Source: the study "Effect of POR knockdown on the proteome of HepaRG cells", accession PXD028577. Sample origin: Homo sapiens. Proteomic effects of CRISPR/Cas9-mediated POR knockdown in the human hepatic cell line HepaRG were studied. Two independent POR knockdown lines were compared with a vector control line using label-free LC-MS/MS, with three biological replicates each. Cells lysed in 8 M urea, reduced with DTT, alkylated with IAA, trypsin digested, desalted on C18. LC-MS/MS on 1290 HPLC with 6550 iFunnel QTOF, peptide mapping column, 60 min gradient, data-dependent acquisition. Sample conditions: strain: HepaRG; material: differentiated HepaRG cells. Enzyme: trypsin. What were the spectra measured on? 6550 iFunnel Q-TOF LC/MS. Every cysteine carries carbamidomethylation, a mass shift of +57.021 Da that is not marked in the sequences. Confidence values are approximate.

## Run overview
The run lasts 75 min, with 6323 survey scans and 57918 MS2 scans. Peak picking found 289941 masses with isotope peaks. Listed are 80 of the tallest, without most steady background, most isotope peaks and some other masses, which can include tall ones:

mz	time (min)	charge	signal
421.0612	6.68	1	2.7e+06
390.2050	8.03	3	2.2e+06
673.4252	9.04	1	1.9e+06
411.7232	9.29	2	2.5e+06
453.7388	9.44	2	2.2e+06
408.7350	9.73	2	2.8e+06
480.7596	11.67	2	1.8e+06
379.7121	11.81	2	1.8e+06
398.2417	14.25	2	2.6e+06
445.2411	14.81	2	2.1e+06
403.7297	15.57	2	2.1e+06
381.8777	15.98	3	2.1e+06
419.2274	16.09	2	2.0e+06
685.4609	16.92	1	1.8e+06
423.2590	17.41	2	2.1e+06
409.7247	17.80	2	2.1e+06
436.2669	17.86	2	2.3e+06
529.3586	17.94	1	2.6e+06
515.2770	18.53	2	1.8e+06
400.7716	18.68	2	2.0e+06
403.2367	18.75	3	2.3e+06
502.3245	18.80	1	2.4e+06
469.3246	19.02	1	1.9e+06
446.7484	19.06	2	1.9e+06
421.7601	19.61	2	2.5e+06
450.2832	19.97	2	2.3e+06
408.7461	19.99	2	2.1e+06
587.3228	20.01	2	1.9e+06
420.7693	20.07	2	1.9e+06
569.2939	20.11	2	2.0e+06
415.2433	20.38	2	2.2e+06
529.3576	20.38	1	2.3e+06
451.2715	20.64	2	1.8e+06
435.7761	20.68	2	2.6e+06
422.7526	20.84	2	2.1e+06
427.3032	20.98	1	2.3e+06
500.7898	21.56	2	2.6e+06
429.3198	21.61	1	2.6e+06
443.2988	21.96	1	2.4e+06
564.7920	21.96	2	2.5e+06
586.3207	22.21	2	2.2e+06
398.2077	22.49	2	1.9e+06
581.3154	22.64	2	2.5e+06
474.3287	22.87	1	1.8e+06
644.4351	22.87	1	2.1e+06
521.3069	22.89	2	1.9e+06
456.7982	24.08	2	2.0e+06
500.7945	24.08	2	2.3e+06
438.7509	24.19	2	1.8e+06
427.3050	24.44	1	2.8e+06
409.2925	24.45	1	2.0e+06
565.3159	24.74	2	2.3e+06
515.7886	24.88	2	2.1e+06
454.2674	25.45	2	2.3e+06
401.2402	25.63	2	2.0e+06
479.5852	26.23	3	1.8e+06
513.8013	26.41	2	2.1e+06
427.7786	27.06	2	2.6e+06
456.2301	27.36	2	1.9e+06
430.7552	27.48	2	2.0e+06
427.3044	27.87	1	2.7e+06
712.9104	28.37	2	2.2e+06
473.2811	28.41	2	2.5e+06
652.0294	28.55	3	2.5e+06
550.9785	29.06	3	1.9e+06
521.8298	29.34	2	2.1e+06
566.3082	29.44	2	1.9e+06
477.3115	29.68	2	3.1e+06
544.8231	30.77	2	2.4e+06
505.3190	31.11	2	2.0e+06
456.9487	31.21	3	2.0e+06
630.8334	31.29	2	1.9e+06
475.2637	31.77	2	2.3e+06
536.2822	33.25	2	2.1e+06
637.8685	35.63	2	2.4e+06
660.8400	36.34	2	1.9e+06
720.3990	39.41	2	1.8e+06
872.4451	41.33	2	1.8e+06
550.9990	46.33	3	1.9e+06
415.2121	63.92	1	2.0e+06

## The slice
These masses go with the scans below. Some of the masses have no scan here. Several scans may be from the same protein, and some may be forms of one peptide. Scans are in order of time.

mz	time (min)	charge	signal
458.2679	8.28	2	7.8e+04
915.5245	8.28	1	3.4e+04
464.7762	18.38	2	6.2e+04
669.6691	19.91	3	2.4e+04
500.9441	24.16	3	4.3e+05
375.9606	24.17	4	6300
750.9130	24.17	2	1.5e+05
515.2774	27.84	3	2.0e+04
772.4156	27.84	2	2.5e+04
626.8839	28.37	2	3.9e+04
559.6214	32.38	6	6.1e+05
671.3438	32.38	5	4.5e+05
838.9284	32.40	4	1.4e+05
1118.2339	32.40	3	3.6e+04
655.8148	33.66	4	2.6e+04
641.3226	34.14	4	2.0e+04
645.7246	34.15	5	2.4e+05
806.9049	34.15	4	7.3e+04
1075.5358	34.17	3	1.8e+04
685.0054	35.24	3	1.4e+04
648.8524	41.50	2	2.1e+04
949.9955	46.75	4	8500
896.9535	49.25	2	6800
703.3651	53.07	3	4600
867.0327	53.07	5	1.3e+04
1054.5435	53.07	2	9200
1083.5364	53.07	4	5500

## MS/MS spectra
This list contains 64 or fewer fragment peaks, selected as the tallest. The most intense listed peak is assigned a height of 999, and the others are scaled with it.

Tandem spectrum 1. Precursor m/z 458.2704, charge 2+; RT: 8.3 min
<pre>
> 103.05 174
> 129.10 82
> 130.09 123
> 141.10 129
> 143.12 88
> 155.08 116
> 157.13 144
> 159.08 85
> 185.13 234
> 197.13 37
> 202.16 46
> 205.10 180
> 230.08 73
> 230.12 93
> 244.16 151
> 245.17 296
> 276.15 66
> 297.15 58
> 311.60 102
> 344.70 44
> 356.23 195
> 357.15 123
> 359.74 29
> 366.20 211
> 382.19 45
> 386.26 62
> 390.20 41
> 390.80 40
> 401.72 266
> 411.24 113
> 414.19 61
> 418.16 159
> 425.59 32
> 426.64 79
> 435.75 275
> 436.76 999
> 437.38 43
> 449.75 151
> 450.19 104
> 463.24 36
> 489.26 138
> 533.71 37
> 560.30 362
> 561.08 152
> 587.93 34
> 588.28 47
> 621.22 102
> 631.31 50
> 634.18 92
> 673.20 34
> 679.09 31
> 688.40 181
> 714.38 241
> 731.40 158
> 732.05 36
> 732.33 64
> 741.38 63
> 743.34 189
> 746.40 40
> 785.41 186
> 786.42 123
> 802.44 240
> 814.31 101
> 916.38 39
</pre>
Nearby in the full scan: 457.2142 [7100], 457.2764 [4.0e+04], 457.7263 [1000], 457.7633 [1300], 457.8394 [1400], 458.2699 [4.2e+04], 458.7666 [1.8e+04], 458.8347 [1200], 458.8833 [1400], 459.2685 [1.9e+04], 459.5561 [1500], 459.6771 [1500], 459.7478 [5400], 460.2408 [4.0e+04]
Labelled peaks:
  276.15 y2 +EK
  390.20 y3 +N
  489.26 y4 +V
  560.30 y5 +A
  731.40 y6 +K[Carbamyl]
  366.20 y6^2+
  802.44 y7 +A
  401.72 y7^2+
  185.13 b2 +IA
  356.23 b3 +K[Carbamyl]
  129.10 y1-H2O
  130.09 y1-NH3
  714.38 y6-NH3
  785.41 y7-NH3
  157.13 a2
  449.75 precursor-NH3^2+
Top hit: IAK[Carbamyl]AVNEK
Chance of being right: 0.90
From: Alpha-enolase (ENO1, P06733)

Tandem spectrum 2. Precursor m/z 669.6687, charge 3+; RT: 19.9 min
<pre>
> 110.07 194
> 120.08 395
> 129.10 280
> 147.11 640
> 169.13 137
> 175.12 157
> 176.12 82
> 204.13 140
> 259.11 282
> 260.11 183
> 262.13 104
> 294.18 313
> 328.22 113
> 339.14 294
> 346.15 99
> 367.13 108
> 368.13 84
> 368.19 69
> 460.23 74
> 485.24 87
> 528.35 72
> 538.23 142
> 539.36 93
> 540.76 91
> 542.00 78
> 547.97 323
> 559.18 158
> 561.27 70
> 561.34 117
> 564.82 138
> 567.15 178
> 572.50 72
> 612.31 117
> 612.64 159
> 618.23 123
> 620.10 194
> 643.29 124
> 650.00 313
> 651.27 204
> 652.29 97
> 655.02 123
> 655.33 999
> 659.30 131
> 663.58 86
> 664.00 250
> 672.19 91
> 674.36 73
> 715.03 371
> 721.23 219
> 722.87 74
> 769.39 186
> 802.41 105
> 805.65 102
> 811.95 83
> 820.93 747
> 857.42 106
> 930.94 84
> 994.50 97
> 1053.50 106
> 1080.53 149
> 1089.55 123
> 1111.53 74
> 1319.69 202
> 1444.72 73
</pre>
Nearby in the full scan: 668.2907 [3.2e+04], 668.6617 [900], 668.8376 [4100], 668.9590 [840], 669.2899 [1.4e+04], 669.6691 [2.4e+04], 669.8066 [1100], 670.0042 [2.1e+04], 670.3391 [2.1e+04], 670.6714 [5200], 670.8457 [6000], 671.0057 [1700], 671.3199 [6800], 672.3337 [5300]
Labelled peaks:
  147.11 y1 +K
  294.18 y2 +F
  561.34 y5 +PAV
  1444.72 y13
  722.87 y13^2+
  820.93 y15^2+ +PV
  612.31 y17^3+ +GH
  367.13 b3 +[Carbamyl]-EGH
  659.30 b12^2+
  857.42 b16^2+
  930.94 b17^2+ +F
  129.10 y1-H2O
  339.14 a3
  664.00 precursor-NH3^3+
  110.07 immonium H
  120.08 immonium F
Top hit: [Carbamyl]-EGHPVTSEPSRPEPAVFK
Chance of being right: 0.30
From: Thiosulfate sulfurtransferase (TST, Q16762), if the peptide is right

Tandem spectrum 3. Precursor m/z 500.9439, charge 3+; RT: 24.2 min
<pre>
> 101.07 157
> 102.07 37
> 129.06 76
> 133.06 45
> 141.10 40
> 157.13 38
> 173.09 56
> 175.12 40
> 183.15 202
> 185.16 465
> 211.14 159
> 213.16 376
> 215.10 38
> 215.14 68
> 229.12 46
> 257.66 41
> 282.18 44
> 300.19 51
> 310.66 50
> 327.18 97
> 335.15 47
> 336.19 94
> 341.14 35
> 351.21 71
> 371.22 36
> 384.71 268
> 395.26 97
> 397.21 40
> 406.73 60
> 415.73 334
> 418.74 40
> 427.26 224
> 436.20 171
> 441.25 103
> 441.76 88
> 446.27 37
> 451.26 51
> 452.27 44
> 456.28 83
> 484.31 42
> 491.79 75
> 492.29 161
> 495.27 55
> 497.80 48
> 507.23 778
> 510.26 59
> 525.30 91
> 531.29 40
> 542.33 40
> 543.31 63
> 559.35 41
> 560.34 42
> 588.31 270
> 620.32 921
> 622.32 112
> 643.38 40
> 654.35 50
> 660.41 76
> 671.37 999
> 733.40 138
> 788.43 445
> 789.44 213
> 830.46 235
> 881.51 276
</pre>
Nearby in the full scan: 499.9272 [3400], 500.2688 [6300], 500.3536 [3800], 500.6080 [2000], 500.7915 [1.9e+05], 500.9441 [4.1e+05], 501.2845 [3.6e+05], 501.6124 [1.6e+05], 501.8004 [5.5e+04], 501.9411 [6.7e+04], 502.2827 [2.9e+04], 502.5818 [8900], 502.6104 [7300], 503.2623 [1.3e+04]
Labelled peaks:
  175.12 y1 +R
  335.15 y2 +C
  436.20 y3 +T
  507.23 y4 +A
  620.32 y5 +I
  310.66 y5^2+
  733.40 y6 +L
  830.46 y7 +P
  415.73 y7^2+
  456.28 b4
  543.31 b5 +S
  671.37 b6 +Q
  336.19 b6^2+
  384.71 b7^2+ +P
  881.51 b8 +L
  441.25 b8^2+
  497.80 b9^2+ +I
  406.73 y7-H2O^2+
  211.14 b2-NH3
  525.30 b5-H2O
  654.35 b6-NH3
  327.18 b6-H2O^2+
  643.38 a6
  495.27 precursor-NH3^3+
  173.09 internal AT
  215.10 internal VD
  229.12 internal DL
  395.26 internal PLIA
  101.07 immonium Q
Top hit: KVDLSQPLIATCR
Chance of being right: 0.99
From: Thiosulfate sulfurtransferase (TST, Q16762)
Probable second peptide in the scan: VLSIGDGIAR, charge 2, m/z 500.79; its peaks: b2 213.16, b3 300.19, y5 531.29, y6 588.31, y8 788.43

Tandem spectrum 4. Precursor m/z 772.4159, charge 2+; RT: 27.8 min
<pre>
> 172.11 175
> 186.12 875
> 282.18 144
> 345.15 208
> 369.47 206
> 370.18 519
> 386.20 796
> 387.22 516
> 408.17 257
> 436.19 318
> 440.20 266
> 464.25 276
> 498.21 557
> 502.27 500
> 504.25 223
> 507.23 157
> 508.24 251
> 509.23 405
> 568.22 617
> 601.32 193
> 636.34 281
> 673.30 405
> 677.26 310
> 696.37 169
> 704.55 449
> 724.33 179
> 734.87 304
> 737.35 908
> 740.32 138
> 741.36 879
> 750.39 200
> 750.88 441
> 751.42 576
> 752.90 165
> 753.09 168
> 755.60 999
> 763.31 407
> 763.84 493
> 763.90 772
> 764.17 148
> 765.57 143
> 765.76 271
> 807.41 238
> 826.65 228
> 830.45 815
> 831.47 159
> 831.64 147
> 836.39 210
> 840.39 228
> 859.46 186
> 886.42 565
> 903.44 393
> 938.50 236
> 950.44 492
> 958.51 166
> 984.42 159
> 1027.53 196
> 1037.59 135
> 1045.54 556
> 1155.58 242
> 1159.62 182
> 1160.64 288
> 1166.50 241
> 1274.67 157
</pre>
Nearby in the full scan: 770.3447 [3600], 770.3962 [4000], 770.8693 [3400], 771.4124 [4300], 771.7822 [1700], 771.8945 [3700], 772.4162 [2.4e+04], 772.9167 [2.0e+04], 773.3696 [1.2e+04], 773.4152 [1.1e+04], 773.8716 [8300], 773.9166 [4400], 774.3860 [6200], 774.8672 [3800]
Compared with scan 3, this peptide measures about 43.01 Da heavier. Recurring here: scan 3's y3, y4 and y7.
Labelled peaks:
  436.19 y3 +TCR
  507.23 y4 +A
  830.45 y7 +PLI
  958.51 y8 +Q
  1045.54 y9 +S
  386.20 b3 +K[Carbamyl]VD
  1037.59 b9
  1027.53 y9-H2O
  696.37 b6-H2O
  763.90 precursor-NH3^2+
Top hit: K[Carbamyl]VDLSQPLIATCR
Chance of being right: 0.90
From: Thiosulfate sulfurtransferase (TST, Q16762)

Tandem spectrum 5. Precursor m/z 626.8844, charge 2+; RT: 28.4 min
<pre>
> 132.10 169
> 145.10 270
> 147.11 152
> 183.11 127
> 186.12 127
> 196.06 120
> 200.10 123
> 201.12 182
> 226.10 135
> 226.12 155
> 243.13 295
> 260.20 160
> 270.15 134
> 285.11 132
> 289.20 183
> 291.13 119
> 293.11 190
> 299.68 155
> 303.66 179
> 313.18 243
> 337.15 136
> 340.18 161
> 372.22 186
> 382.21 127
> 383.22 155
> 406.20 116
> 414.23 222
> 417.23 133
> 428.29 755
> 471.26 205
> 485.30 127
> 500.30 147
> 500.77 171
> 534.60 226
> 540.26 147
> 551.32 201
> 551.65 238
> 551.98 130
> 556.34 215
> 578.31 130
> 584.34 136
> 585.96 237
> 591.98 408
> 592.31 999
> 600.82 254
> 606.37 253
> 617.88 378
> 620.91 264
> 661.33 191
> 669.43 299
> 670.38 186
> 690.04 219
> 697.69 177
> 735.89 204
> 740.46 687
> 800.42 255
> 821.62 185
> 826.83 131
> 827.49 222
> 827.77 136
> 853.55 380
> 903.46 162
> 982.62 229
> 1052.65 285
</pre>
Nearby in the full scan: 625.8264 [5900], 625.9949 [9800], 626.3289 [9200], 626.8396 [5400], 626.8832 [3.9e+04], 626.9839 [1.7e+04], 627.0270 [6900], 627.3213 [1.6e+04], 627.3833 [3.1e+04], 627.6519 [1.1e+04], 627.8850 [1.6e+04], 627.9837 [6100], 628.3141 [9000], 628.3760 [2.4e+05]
Labelled peaks:
  147.11 y1 +K
  260.20 y2 +L
  428.29 y4 +PA
  556.34 y5 +Q
  669.43 y6 +L
  740.46 y7 +A
  853.55 y8 +I
  1052.65 y10 +AQ
  201.12 b2 +VT
  584.34 b6
  183.11 b2-H2O
  382.21 b4-H2O
  617.88 precursor-H2O^2+
  313.18 internal AQI
  414.23 internal TAQI
Top hit: VTAQIALQPALK
Chance of being right: 0.99
From: Superoxide dismutase [Mn], mitochondrial (SOD2, P04179)

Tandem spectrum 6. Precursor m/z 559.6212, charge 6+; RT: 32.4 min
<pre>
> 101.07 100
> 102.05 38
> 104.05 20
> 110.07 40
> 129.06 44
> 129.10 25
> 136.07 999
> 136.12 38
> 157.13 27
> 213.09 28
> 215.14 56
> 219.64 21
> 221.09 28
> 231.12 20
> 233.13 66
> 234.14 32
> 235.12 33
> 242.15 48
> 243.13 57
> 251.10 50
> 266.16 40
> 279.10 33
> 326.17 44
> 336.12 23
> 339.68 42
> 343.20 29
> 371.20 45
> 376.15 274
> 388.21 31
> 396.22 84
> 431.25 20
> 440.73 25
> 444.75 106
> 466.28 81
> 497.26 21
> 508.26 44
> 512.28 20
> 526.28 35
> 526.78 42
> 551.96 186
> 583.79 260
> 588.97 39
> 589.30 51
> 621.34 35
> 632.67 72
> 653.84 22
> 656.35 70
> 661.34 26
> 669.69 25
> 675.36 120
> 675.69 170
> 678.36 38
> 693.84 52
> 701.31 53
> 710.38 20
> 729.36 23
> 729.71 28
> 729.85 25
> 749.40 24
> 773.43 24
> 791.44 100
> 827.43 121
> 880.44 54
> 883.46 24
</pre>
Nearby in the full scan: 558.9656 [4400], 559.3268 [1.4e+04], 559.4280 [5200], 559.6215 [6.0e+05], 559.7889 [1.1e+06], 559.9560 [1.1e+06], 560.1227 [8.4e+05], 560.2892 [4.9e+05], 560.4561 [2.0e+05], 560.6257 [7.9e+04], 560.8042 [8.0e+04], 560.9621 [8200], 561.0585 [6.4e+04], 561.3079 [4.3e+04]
Labelled peaks:
  234.14 y2 +SK
  508.26 y4 +HH
  621.34 y5 +L
  749.40 y6 +Q
  880.44 y7 +M
  440.73 y7^2+
  497.26 y8^2+ +I
  653.84 y11^2+ +NAQ
  710.38 y12^2+ +I
  827.43 y14^2+ +PH
  551.96 y14^3+
  632.67 y16^3+ +LE
  656.35 y17^3+ +A
  675.36 y18^3+ +G
  729.71 y19^3+ +Y
  266.16 b2 +KH
  466.28 b4 +SL
  678.36 b6 +PD
  339.68 b6^2+
  791.44 b7 +L
  396.22 b7^2+
  444.75 b8^2+ +P
  526.28 b9^2+ +Y
  583.79 b10^2+ +D
  693.84 b12^2+ +YG
  729.36 b13^2+ +A
  129.10 y1-H2O
  773.43 b7-H2O
  129.06 internal GA
  213.09 internal PD
  215.14 internal LE-CO
  221.09 internal YG
  235.12 internal PH
  242.15 internal QI
  243.13 internal LE
  251.10 internal YD-CO
  279.10 internal YD
  326.17 internal LPD
  336.12 internal DYG
  376.15 internal PYD
  388.21 internal LHH
  661.34 internal PHINAQ
  701.31 internal PDLPYD
  101.07 immonium Q
  102.05 immonium E
  104.05 immonium M
  110.07 immonium H
  136.07 immonium Y
  526.78 b9^2+ isotope
  675.69 y18^3+ isotope
  729.85 b13^2+ isotope
Top hit: KHSLPDLPYDYGALEPHINAQIMQLHHSK
Chance of being right: 0.99
From: Superoxide dismutase [Mn], mitochondrial (SOD2, P04179)

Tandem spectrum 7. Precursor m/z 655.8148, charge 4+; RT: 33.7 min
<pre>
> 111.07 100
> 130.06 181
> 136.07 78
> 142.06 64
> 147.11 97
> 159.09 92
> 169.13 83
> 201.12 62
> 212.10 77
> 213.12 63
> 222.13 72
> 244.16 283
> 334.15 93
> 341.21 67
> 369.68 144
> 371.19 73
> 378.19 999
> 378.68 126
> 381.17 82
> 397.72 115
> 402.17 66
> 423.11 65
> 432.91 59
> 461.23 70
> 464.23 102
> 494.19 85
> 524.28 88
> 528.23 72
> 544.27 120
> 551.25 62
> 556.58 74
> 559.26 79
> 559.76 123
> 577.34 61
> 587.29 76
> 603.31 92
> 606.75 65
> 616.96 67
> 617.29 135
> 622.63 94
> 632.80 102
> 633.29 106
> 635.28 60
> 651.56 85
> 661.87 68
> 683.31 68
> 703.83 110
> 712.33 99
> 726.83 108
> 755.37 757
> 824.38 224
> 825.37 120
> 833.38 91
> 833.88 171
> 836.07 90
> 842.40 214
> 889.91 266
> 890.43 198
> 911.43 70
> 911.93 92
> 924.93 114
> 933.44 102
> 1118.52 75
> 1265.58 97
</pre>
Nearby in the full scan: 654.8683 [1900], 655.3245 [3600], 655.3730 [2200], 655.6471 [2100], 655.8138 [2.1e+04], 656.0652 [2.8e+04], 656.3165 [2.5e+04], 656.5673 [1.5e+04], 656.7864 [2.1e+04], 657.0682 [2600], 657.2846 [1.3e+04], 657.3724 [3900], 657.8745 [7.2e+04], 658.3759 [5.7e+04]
Labelled peaks:
  244.16 y2 +PK
  544.27 y6
  755.37 y8 +PN
  378.19 y8^2+
  842.40 y9 +S
  683.31 b7
  559.26 b11^2+
  632.80 b12^2+ +F
  833.38 b15^2+ +WTN
  889.91 b16^2+ +L
  933.44 b17^2+ +S
  622.63 b17^3+
  825.37 b24^3+
  369.68 y8-NH3^2+
  824.38 y9-H2O
  924.93 b17-NH3^2+
  651.56 precursor-NH3^4+
  201.12 internal SI
  334.15 internal FW
  402.17 internal WTN
  159.09 immonium W
  833.88 b15^2+ isotope
Top hit: FNGGGHIN[Ammonia-loss]HSIFWTNLSPNGGGEPK
Chance of being right: 0.20
Next best: FN[Ammonia-loss]GGGHINHSIFWTNLSPNGGGEPK (0.15)
Localization is not certain.
From: Superoxide dismutase [Mn], mitochondrial (SOD2, P04179), if the peptide is right

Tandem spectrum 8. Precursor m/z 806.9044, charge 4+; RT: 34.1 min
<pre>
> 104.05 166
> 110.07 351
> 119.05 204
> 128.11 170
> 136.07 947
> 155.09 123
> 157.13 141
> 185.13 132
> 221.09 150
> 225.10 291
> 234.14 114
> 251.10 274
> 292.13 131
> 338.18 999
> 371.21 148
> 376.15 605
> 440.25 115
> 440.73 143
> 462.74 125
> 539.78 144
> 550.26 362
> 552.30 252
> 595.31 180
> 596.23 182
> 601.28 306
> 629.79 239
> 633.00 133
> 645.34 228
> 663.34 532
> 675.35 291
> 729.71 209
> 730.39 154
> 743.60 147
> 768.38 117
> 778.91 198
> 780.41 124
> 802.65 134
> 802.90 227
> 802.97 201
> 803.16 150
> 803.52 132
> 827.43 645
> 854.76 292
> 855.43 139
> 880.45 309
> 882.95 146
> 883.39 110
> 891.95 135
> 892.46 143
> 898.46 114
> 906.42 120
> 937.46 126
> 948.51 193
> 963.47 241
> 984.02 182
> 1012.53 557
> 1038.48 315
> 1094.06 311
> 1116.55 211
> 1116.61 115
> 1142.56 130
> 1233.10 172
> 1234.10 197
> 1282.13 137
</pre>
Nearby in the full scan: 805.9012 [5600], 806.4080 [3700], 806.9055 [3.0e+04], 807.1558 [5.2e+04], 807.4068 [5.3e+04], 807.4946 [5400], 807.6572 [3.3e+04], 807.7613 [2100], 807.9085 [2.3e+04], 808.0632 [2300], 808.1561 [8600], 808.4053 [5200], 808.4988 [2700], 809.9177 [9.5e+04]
Compared with scan 6, this peptide measures about 128.10 Da lighter. Shared peaks include scan 6's y2, y7, y7^2+, y14^2+, y18^3+ and y19^3+. Shifted by that mass, divided by the ion's charge: that scan's b4 to 338.18 (b3 here), b6 to 550.26 (b5 here), b7 to 663.34 (b6 here), b12^2+ to 629.79 (b11^2+ here).
Labelled peaks:
  234.14 y2 +SK
  371.21 y3 +H
  880.45 y7
  440.73 y7^2+
  778.91 y13^2+
  827.43 y14^2+ +P
  891.95 y15^2+ +E
  948.51 y16^2+ +L
  984.02 y17^2+ +A
  1012.53 y18^2+ +G
  675.35 y18^3+
  1094.06 y19^2+ +Y
  729.71 y19^3+
  1233.10 y21^2+ +YD
  854.76 y22^3+ +P
  892.46 y23^3+ +L
  225.10 b2 +HS
  338.18 b3 +L
  550.26 b5 +PD
  663.34 b6 +L
  1038.48 b9 +PYD
  601.28 b10^2+ +Y
  629.79 b11^2+ +G
  1116.55 b20^2+
  882.95 y15-H2O^2+
  1142.56 y20-H2O^2+
  645.34 b6-H2O
  802.65 precursor-NH3^4+
  157.13 internal AL-CO
  185.13 internal AL
  292.13 internal YGA
  376.15 internal PYD
  104.05 immonium M
  110.07 immonium H
  136.07 immonium Y
  802.90 precursor-NH3^4+ isotope
Top hit: HSLPDLPYDYGALEPHINAQIMQLHHSK
Chance of being right: 0.99
From: Superoxide dismutase [Mn], mitochondrial (SOD2, P04179)

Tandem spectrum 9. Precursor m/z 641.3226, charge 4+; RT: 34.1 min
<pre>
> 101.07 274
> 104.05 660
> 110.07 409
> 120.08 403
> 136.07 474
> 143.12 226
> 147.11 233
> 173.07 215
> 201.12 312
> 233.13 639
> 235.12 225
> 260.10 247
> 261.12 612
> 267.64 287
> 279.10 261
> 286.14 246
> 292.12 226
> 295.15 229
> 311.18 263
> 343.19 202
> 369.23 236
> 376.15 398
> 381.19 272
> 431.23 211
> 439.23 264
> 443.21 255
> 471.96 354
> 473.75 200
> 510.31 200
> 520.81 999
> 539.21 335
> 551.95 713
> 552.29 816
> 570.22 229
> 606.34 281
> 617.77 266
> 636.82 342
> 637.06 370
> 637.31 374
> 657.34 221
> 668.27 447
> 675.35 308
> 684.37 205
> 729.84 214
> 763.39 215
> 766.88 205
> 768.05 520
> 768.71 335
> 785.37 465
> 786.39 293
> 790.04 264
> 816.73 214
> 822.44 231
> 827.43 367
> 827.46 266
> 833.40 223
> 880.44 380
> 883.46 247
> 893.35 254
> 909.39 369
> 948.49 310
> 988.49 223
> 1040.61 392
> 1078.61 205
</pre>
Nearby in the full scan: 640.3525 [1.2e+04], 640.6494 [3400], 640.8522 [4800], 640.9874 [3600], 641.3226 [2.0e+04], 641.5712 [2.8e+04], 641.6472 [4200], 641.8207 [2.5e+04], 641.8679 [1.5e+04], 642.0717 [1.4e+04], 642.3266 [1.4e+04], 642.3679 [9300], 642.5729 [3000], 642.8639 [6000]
Relative to scan 8, this peptide measures about 662.33 Da lighter. Shared peaks include scan 8's y7, y14^2+, y16^2+ and y18^3+. Shifted by that mass: scan 8's b9 to 376.15 (b3 here).
Labelled peaks:
  147.11 y1 +K
  311.18 y5^2+
  880.44 y7 +MQ
  827.43 y14^2+
  551.95 y14^3+
  948.49 y16^2+ +LE
  675.35 y18^3+ +GA
  768.05 y20^3+ +DY
  261.12 b2 +PY
  376.15 b3 +D
  539.21 b4 +Y
  909.39 b8
  785.37 b14^2+
  552.29 y9-H2O^2+
  883.46 y15-NH3^2+
  833.40 b15-NH3^2+
  233.13 a2
  636.82 precursor-H2O^4+
  637.06 precursor-NH3^4+
  235.12 internal PH
  260.10 internal MQ
  279.10 internal YD
  292.12 internal YGA
  101.07 immonium Q
  104.05 immonium M
  110.07 immonium H
  136.07 immonium Y
  637.31 precursor-NH3^4+ isotope
Top hit: PYDYGALEPHINAQIMQLHHSK
Chance of being right: 0.70
From: Superoxide dismutase [Mn], mitochondrial (SOD2, P04179), if the peptide is right

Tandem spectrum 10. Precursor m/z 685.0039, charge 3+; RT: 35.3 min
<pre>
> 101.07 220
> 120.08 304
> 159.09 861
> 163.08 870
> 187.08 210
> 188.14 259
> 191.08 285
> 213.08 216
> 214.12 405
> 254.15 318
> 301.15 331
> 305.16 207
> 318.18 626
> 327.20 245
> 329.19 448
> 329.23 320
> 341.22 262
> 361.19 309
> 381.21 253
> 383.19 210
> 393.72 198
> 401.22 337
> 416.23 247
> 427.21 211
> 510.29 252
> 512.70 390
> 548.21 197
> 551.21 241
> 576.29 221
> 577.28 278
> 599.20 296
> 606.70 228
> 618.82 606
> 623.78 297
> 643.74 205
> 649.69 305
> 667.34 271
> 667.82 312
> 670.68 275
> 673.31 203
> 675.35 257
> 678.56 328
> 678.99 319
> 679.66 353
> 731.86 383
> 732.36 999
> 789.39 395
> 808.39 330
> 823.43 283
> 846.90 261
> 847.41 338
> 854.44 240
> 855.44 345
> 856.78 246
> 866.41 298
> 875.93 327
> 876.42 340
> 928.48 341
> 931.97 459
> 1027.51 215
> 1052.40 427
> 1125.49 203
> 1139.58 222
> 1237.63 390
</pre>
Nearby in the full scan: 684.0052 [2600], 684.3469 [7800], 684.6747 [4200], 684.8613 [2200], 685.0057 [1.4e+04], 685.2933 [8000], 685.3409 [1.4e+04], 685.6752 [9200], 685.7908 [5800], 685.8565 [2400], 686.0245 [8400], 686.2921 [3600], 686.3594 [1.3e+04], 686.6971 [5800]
Labelled peaks:
  854.44 y8
  1139.58 y11 +DAV
  618.82 y12^2+ +P
  731.86 y14^2+ +PE
  846.90 y16^2+ +TE
  931.97 y18^2+ +LG
  191.08 b1 +[Carbamyl]-F
  361.19 b3 +LG
  866.41 y17-H2O^2+
  163.08 a1
  678.99 precursor-H2O^3+
  341.22 internal AVGL
  383.19 internal PDAV
  120.08 immonium F
  847.41 y16^2+ isotope
Top hit: [Carbamyl]-FLGTEPEPDAVGLDSGHIR
Chance of being right: 0.40
From: Thiosulfate sulfurtransferase (TST, Q16762), if the peptide is right

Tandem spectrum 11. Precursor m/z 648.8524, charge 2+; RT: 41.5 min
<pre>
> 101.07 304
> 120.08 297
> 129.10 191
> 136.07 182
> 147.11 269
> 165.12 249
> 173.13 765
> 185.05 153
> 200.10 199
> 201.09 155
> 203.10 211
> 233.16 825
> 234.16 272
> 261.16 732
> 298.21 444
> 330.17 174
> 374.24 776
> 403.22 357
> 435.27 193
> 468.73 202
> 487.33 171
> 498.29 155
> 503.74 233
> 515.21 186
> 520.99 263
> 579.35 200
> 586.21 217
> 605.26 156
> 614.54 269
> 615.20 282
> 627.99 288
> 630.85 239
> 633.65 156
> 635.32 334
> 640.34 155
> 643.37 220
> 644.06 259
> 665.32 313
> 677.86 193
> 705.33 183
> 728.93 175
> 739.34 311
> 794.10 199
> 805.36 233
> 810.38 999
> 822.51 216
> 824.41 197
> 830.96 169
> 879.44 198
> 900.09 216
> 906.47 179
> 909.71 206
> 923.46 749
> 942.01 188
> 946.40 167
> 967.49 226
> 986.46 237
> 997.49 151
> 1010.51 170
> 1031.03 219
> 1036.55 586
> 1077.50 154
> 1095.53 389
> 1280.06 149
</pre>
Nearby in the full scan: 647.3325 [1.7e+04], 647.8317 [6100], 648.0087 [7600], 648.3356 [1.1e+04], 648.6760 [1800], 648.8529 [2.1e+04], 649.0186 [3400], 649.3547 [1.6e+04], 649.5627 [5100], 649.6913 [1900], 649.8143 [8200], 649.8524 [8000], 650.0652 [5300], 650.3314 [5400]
Labelled peaks:
  147.11 y1 +K
  739.34 y6
  810.38 y7 +A
  923.46 y8 +L
  1036.55 y9 +L
  261.16 b2 +FI
  374.24 b3 +L
  487.33 b4 +L
  129.10 y1-H2O
  233.16 a2
  640.34 precursor-NH3^2+
  298.21 internal LLA
  120.08 immonium F
Top hit: FILLACDGLFK
Chance of being right: 0.99
From: Integrin-linked kinase-associated serine/threonine phosphatase 2C (ILKAP, Q9H0C8)

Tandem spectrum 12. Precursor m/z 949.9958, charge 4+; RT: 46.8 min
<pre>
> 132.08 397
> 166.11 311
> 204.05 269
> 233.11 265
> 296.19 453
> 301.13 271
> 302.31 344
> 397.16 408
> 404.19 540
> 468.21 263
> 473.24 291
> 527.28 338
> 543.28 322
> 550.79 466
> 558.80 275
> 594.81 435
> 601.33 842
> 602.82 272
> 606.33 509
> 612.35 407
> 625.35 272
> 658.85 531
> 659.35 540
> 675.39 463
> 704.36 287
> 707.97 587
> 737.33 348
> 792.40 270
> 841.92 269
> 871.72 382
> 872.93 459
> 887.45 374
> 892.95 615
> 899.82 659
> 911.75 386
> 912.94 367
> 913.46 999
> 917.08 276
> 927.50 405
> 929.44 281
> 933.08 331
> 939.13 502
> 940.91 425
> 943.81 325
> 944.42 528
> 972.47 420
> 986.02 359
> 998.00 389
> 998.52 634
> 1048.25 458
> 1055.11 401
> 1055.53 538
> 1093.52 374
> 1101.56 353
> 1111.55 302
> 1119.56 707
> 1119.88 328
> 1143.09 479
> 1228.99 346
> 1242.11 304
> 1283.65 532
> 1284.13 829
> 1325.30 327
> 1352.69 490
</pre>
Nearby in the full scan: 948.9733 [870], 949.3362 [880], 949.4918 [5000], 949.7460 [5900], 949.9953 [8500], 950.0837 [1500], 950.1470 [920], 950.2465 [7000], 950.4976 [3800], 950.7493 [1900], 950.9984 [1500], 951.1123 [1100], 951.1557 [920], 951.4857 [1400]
Labelled peaks:
  404.19 y3 +PCK
  1352.69 y11
  998.00 y17^2+
  1055.53 y18^2+ +N[Deamidated]
  1119.56 y19^2+ +Q
  1284.13 y22^2+ +SLE
  606.33 b6
  558.80 b10^2+
  658.85 b12^2+ +IS
  1101.56 b20^2+
  892.95 b16-NH3^2+
  397.16 internal HQM
  473.24 internal IMVE
  659.35 b12^2+ isotope
Top hit: LLGHGQPLNWISLEQN[Deamidated]GIMVELPQLTIHQMPCK as its M+1 isotope
Chance of being right: 0.50
Next best: LLGHGQPLNWISLEQNGIMVELPQLTIHQMPCK as its M+2 isotope (0.35)
The 1 Da shift has two readings: isotope or deamidation.
From: Plasma alpha-L-fucosidase (FUCA2, Q9BTY2)

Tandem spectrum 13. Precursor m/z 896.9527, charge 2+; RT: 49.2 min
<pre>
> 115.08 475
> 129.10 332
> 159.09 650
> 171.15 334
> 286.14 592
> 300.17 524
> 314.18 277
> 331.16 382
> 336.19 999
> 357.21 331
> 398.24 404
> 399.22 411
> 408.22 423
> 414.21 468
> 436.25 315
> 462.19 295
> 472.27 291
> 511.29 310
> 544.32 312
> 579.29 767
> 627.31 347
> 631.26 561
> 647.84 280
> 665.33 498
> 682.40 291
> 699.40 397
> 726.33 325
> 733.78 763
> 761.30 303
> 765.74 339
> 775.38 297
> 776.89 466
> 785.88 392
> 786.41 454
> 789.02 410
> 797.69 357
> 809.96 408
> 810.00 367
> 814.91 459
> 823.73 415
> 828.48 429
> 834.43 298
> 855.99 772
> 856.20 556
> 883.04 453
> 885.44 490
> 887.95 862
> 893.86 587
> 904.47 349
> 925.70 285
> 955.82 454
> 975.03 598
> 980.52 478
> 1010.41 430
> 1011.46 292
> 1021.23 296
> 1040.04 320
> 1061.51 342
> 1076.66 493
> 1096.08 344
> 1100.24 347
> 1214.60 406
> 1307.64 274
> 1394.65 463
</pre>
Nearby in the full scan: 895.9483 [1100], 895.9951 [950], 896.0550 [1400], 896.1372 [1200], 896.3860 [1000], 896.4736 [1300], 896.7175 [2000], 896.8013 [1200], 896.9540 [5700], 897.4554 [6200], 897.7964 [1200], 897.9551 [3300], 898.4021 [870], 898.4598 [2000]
Labelled peaks:
  336.19 y3 +LGF
  579.29 y5 +GW
  699.40 b8
  1214.60 b13
  887.95 precursor-H2O^2+
  159.09 immonium W
Top hit: LTAASVGVQGSGWGWLGF
Chance of being right: 0.35
From: Superoxide dismutase [Mn], mitochondrial (SOD2, P04179), if the peptide is right

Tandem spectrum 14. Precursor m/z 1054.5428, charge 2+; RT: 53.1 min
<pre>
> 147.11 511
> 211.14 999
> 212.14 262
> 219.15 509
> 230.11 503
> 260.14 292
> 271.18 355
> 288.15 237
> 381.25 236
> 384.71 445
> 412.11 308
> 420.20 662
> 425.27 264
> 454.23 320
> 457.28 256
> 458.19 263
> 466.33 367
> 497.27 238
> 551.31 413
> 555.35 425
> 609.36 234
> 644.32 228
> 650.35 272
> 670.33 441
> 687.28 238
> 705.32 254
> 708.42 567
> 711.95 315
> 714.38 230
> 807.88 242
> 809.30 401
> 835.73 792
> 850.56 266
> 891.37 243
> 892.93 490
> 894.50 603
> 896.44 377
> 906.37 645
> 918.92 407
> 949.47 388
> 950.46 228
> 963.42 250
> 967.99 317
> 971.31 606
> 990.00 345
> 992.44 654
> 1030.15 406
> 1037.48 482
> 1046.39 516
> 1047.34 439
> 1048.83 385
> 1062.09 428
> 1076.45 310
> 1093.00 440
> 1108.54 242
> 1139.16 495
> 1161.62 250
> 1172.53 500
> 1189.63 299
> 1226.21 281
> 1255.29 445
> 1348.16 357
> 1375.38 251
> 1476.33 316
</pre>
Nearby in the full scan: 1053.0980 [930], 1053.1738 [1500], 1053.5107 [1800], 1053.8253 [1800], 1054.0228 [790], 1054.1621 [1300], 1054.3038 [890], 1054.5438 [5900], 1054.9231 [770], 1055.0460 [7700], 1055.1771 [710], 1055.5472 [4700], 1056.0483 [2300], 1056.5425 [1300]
Labelled peaks:
  147.11 y1 +K
  551.31 y4 +LQY
  714.38 y5 +Y
  807.88 y12^2+
  892.93 y14^2+ +GI
  949.47 y15^2+ +L
  211.14 b2 +PL
  381.25 b4 +LG
  609.36 b6 +ID
  708.42 b7 +V
  894.50 b8 +W
Top hit: PLLGIDVWEHAYYLQYK
Chance of being right: 0.99
From: Superoxide dismutase [Mn], mitochondrial (SOD2, P04179)

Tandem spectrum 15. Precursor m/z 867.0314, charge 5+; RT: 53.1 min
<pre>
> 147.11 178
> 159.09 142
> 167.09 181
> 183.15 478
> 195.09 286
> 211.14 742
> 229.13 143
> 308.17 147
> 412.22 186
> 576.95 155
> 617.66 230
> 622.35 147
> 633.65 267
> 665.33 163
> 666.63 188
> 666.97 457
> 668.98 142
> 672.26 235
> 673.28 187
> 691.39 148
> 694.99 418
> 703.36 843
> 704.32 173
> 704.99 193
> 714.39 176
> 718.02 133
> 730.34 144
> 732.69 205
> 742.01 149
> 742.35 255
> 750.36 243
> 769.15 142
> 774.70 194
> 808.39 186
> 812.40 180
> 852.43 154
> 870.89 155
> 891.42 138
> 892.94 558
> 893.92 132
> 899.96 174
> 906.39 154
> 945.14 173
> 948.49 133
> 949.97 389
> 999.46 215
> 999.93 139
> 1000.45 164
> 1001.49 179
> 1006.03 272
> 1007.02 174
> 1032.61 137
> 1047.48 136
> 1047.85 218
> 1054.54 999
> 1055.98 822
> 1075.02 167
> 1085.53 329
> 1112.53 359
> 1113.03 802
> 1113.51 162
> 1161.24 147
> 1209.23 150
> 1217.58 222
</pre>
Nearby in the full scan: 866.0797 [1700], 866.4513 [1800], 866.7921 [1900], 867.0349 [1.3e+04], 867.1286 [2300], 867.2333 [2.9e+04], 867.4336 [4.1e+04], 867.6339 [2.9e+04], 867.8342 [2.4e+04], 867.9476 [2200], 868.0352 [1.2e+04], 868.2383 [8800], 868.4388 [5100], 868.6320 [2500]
Labelled peaks:
  147.11 y1 +K
  714.39 y5
  1085.53 y8 +HAY
  750.36 y11^2+ +VWE
  892.94 y14^2+ +GID
  1006.03 y16^2+ +LL
  1054.54 y17^2+ +P
  703.36 y17^3+
  1047.85 y27^3+
  195.09 b2 +GH
  308.17 b3 +L
  691.39 b7
  948.49 b9 +CP
  999.46 b19^2+
  1055.98 b20^2+ +L
  1112.53 b21^2+ +I
  1217.58 b23^2+ +PL
  1047.48 b20-NH3^2+
  167.09 a2
  183.15 internal PL-CO
  211.14 internal PL
  159.09 immonium W
  1113.03 b21^2+ isotope
Top hit: GHLQIAACPNQDPLQGTTGLIPLLGIDVWEHAYYLQYK and a calcium ion in place of two protons (+37.947 Da), position not fixed by the fragments
Chance of being right: 0.40
From: Superoxide dismutase [Mn], mitochondrial (SOD2, P04179), if the peptide is right

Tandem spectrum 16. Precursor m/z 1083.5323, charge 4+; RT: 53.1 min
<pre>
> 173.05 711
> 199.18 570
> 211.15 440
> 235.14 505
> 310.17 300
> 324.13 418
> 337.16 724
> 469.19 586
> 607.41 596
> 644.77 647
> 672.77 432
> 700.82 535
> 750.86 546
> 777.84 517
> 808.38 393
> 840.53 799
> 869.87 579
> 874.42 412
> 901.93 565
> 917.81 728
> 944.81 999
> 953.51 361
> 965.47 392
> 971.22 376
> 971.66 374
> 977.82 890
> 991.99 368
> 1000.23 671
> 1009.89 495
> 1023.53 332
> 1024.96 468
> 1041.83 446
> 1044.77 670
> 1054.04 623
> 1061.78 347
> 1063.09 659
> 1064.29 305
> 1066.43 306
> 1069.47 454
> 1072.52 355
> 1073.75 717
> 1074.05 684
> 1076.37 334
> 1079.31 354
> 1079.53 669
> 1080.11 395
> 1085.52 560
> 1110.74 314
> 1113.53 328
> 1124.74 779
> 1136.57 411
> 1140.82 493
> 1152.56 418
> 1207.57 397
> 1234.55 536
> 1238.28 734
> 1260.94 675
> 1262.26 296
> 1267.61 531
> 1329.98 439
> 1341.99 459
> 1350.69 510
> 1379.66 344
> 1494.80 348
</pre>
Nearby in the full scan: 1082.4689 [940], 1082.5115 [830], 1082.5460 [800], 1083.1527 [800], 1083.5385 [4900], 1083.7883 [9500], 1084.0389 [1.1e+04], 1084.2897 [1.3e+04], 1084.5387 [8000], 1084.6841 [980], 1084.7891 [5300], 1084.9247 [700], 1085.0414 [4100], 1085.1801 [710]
Labelled peaks: none
Top hit: no confident match

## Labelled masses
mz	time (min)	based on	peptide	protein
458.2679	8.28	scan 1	IAK[Carbamyl]AVNEK	ENO1
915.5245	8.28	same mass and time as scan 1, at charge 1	IAK[Carbamyl]AVNEK	ENO1
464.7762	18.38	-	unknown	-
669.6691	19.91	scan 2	[Carbamyl]-EGHPVTSEPSRPEPAVFK (only a guess)	TST, if the peptide is right
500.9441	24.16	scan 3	KVDLSQPLIATCR	TST
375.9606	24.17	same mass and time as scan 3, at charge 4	KVDLSQPLIATCR	TST
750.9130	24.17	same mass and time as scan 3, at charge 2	KVDLSQPLIATCR	TST
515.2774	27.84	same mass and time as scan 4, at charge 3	K[Carbamyl]VDLSQPLIATCR	TST
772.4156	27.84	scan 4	K[Carbamyl]VDLSQPLIATCR	TST
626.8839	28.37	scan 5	VTAQIALQPALK	SOD2
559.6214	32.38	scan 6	KHSLPDLPYDYGALEPHINAQIMQLHHSK	SOD2
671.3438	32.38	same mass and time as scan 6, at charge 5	KHSLPDLPYDYGALEPHINAQIMQLHHSK	SOD2
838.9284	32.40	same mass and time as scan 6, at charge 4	KHSLPDLPYDYGALEPHINAQIMQLHHSK	SOD2
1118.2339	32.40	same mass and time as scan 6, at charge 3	KHSLPDLPYDYGALEPHINAQIMQLHHSK	SOD2
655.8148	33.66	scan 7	FNGGGHIN[Ammonia-loss]HSIFWTNLSPNGGGEPK (only a guess)	SOD2, if the peptide is right
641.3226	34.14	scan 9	PYDYGALEPHINAQIMQLHHSK (uncertain)	SOD2, if the peptide is right
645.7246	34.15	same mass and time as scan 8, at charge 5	HSLPDLPYDYGALEPHINAQIMQLHHSK	SOD2
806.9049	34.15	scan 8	HSLPDLPYDYGALEPHINAQIMQLHHSK	SOD2
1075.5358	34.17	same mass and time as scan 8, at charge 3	HSLPDLPYDYGALEPHINAQIMQLHHSK	SOD2
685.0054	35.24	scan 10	[Carbamyl]-FLGTEPEPDAVGLDSGHIR (only a guess)	TST, if the peptide is right
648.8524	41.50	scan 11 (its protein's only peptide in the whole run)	FILLACDGLFK	ILKAP (rests on one peptide)
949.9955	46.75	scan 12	LLGHGQPLNWISLEQN[Deamidated]GIMVELPQLTIHQMPCK as its M+1 isotope (uncertain)	FUCA2
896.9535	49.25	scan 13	LTAASVGVQGSGWGWLGF (only a guess)	SOD2, if the peptide is right
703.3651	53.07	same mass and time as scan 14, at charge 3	PLLGIDVWEHAYYLQYK	SOD2
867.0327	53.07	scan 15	GHLQIAACPNQDPLQGTTGLIPLLGIDVWEHAYYLQYK with a calcium ion in place of two protons (+37.947 Da) (unlocalised) (only a guess)	SOD2, if the peptide is right
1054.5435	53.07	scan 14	PLLGIDVWEHAYYLQYK	SOD2
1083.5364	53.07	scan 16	unknown	-

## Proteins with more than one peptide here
- Scans 5, 6, 8 and 14: 4 peptides of Superoxide dismutase [Mn], mitochondrial (SOD2, P04179). These scans cover residues 25-53, 78-89 and 178-194 of its 222 residues. Scans 7, 9, 13 and 15 may belong here too.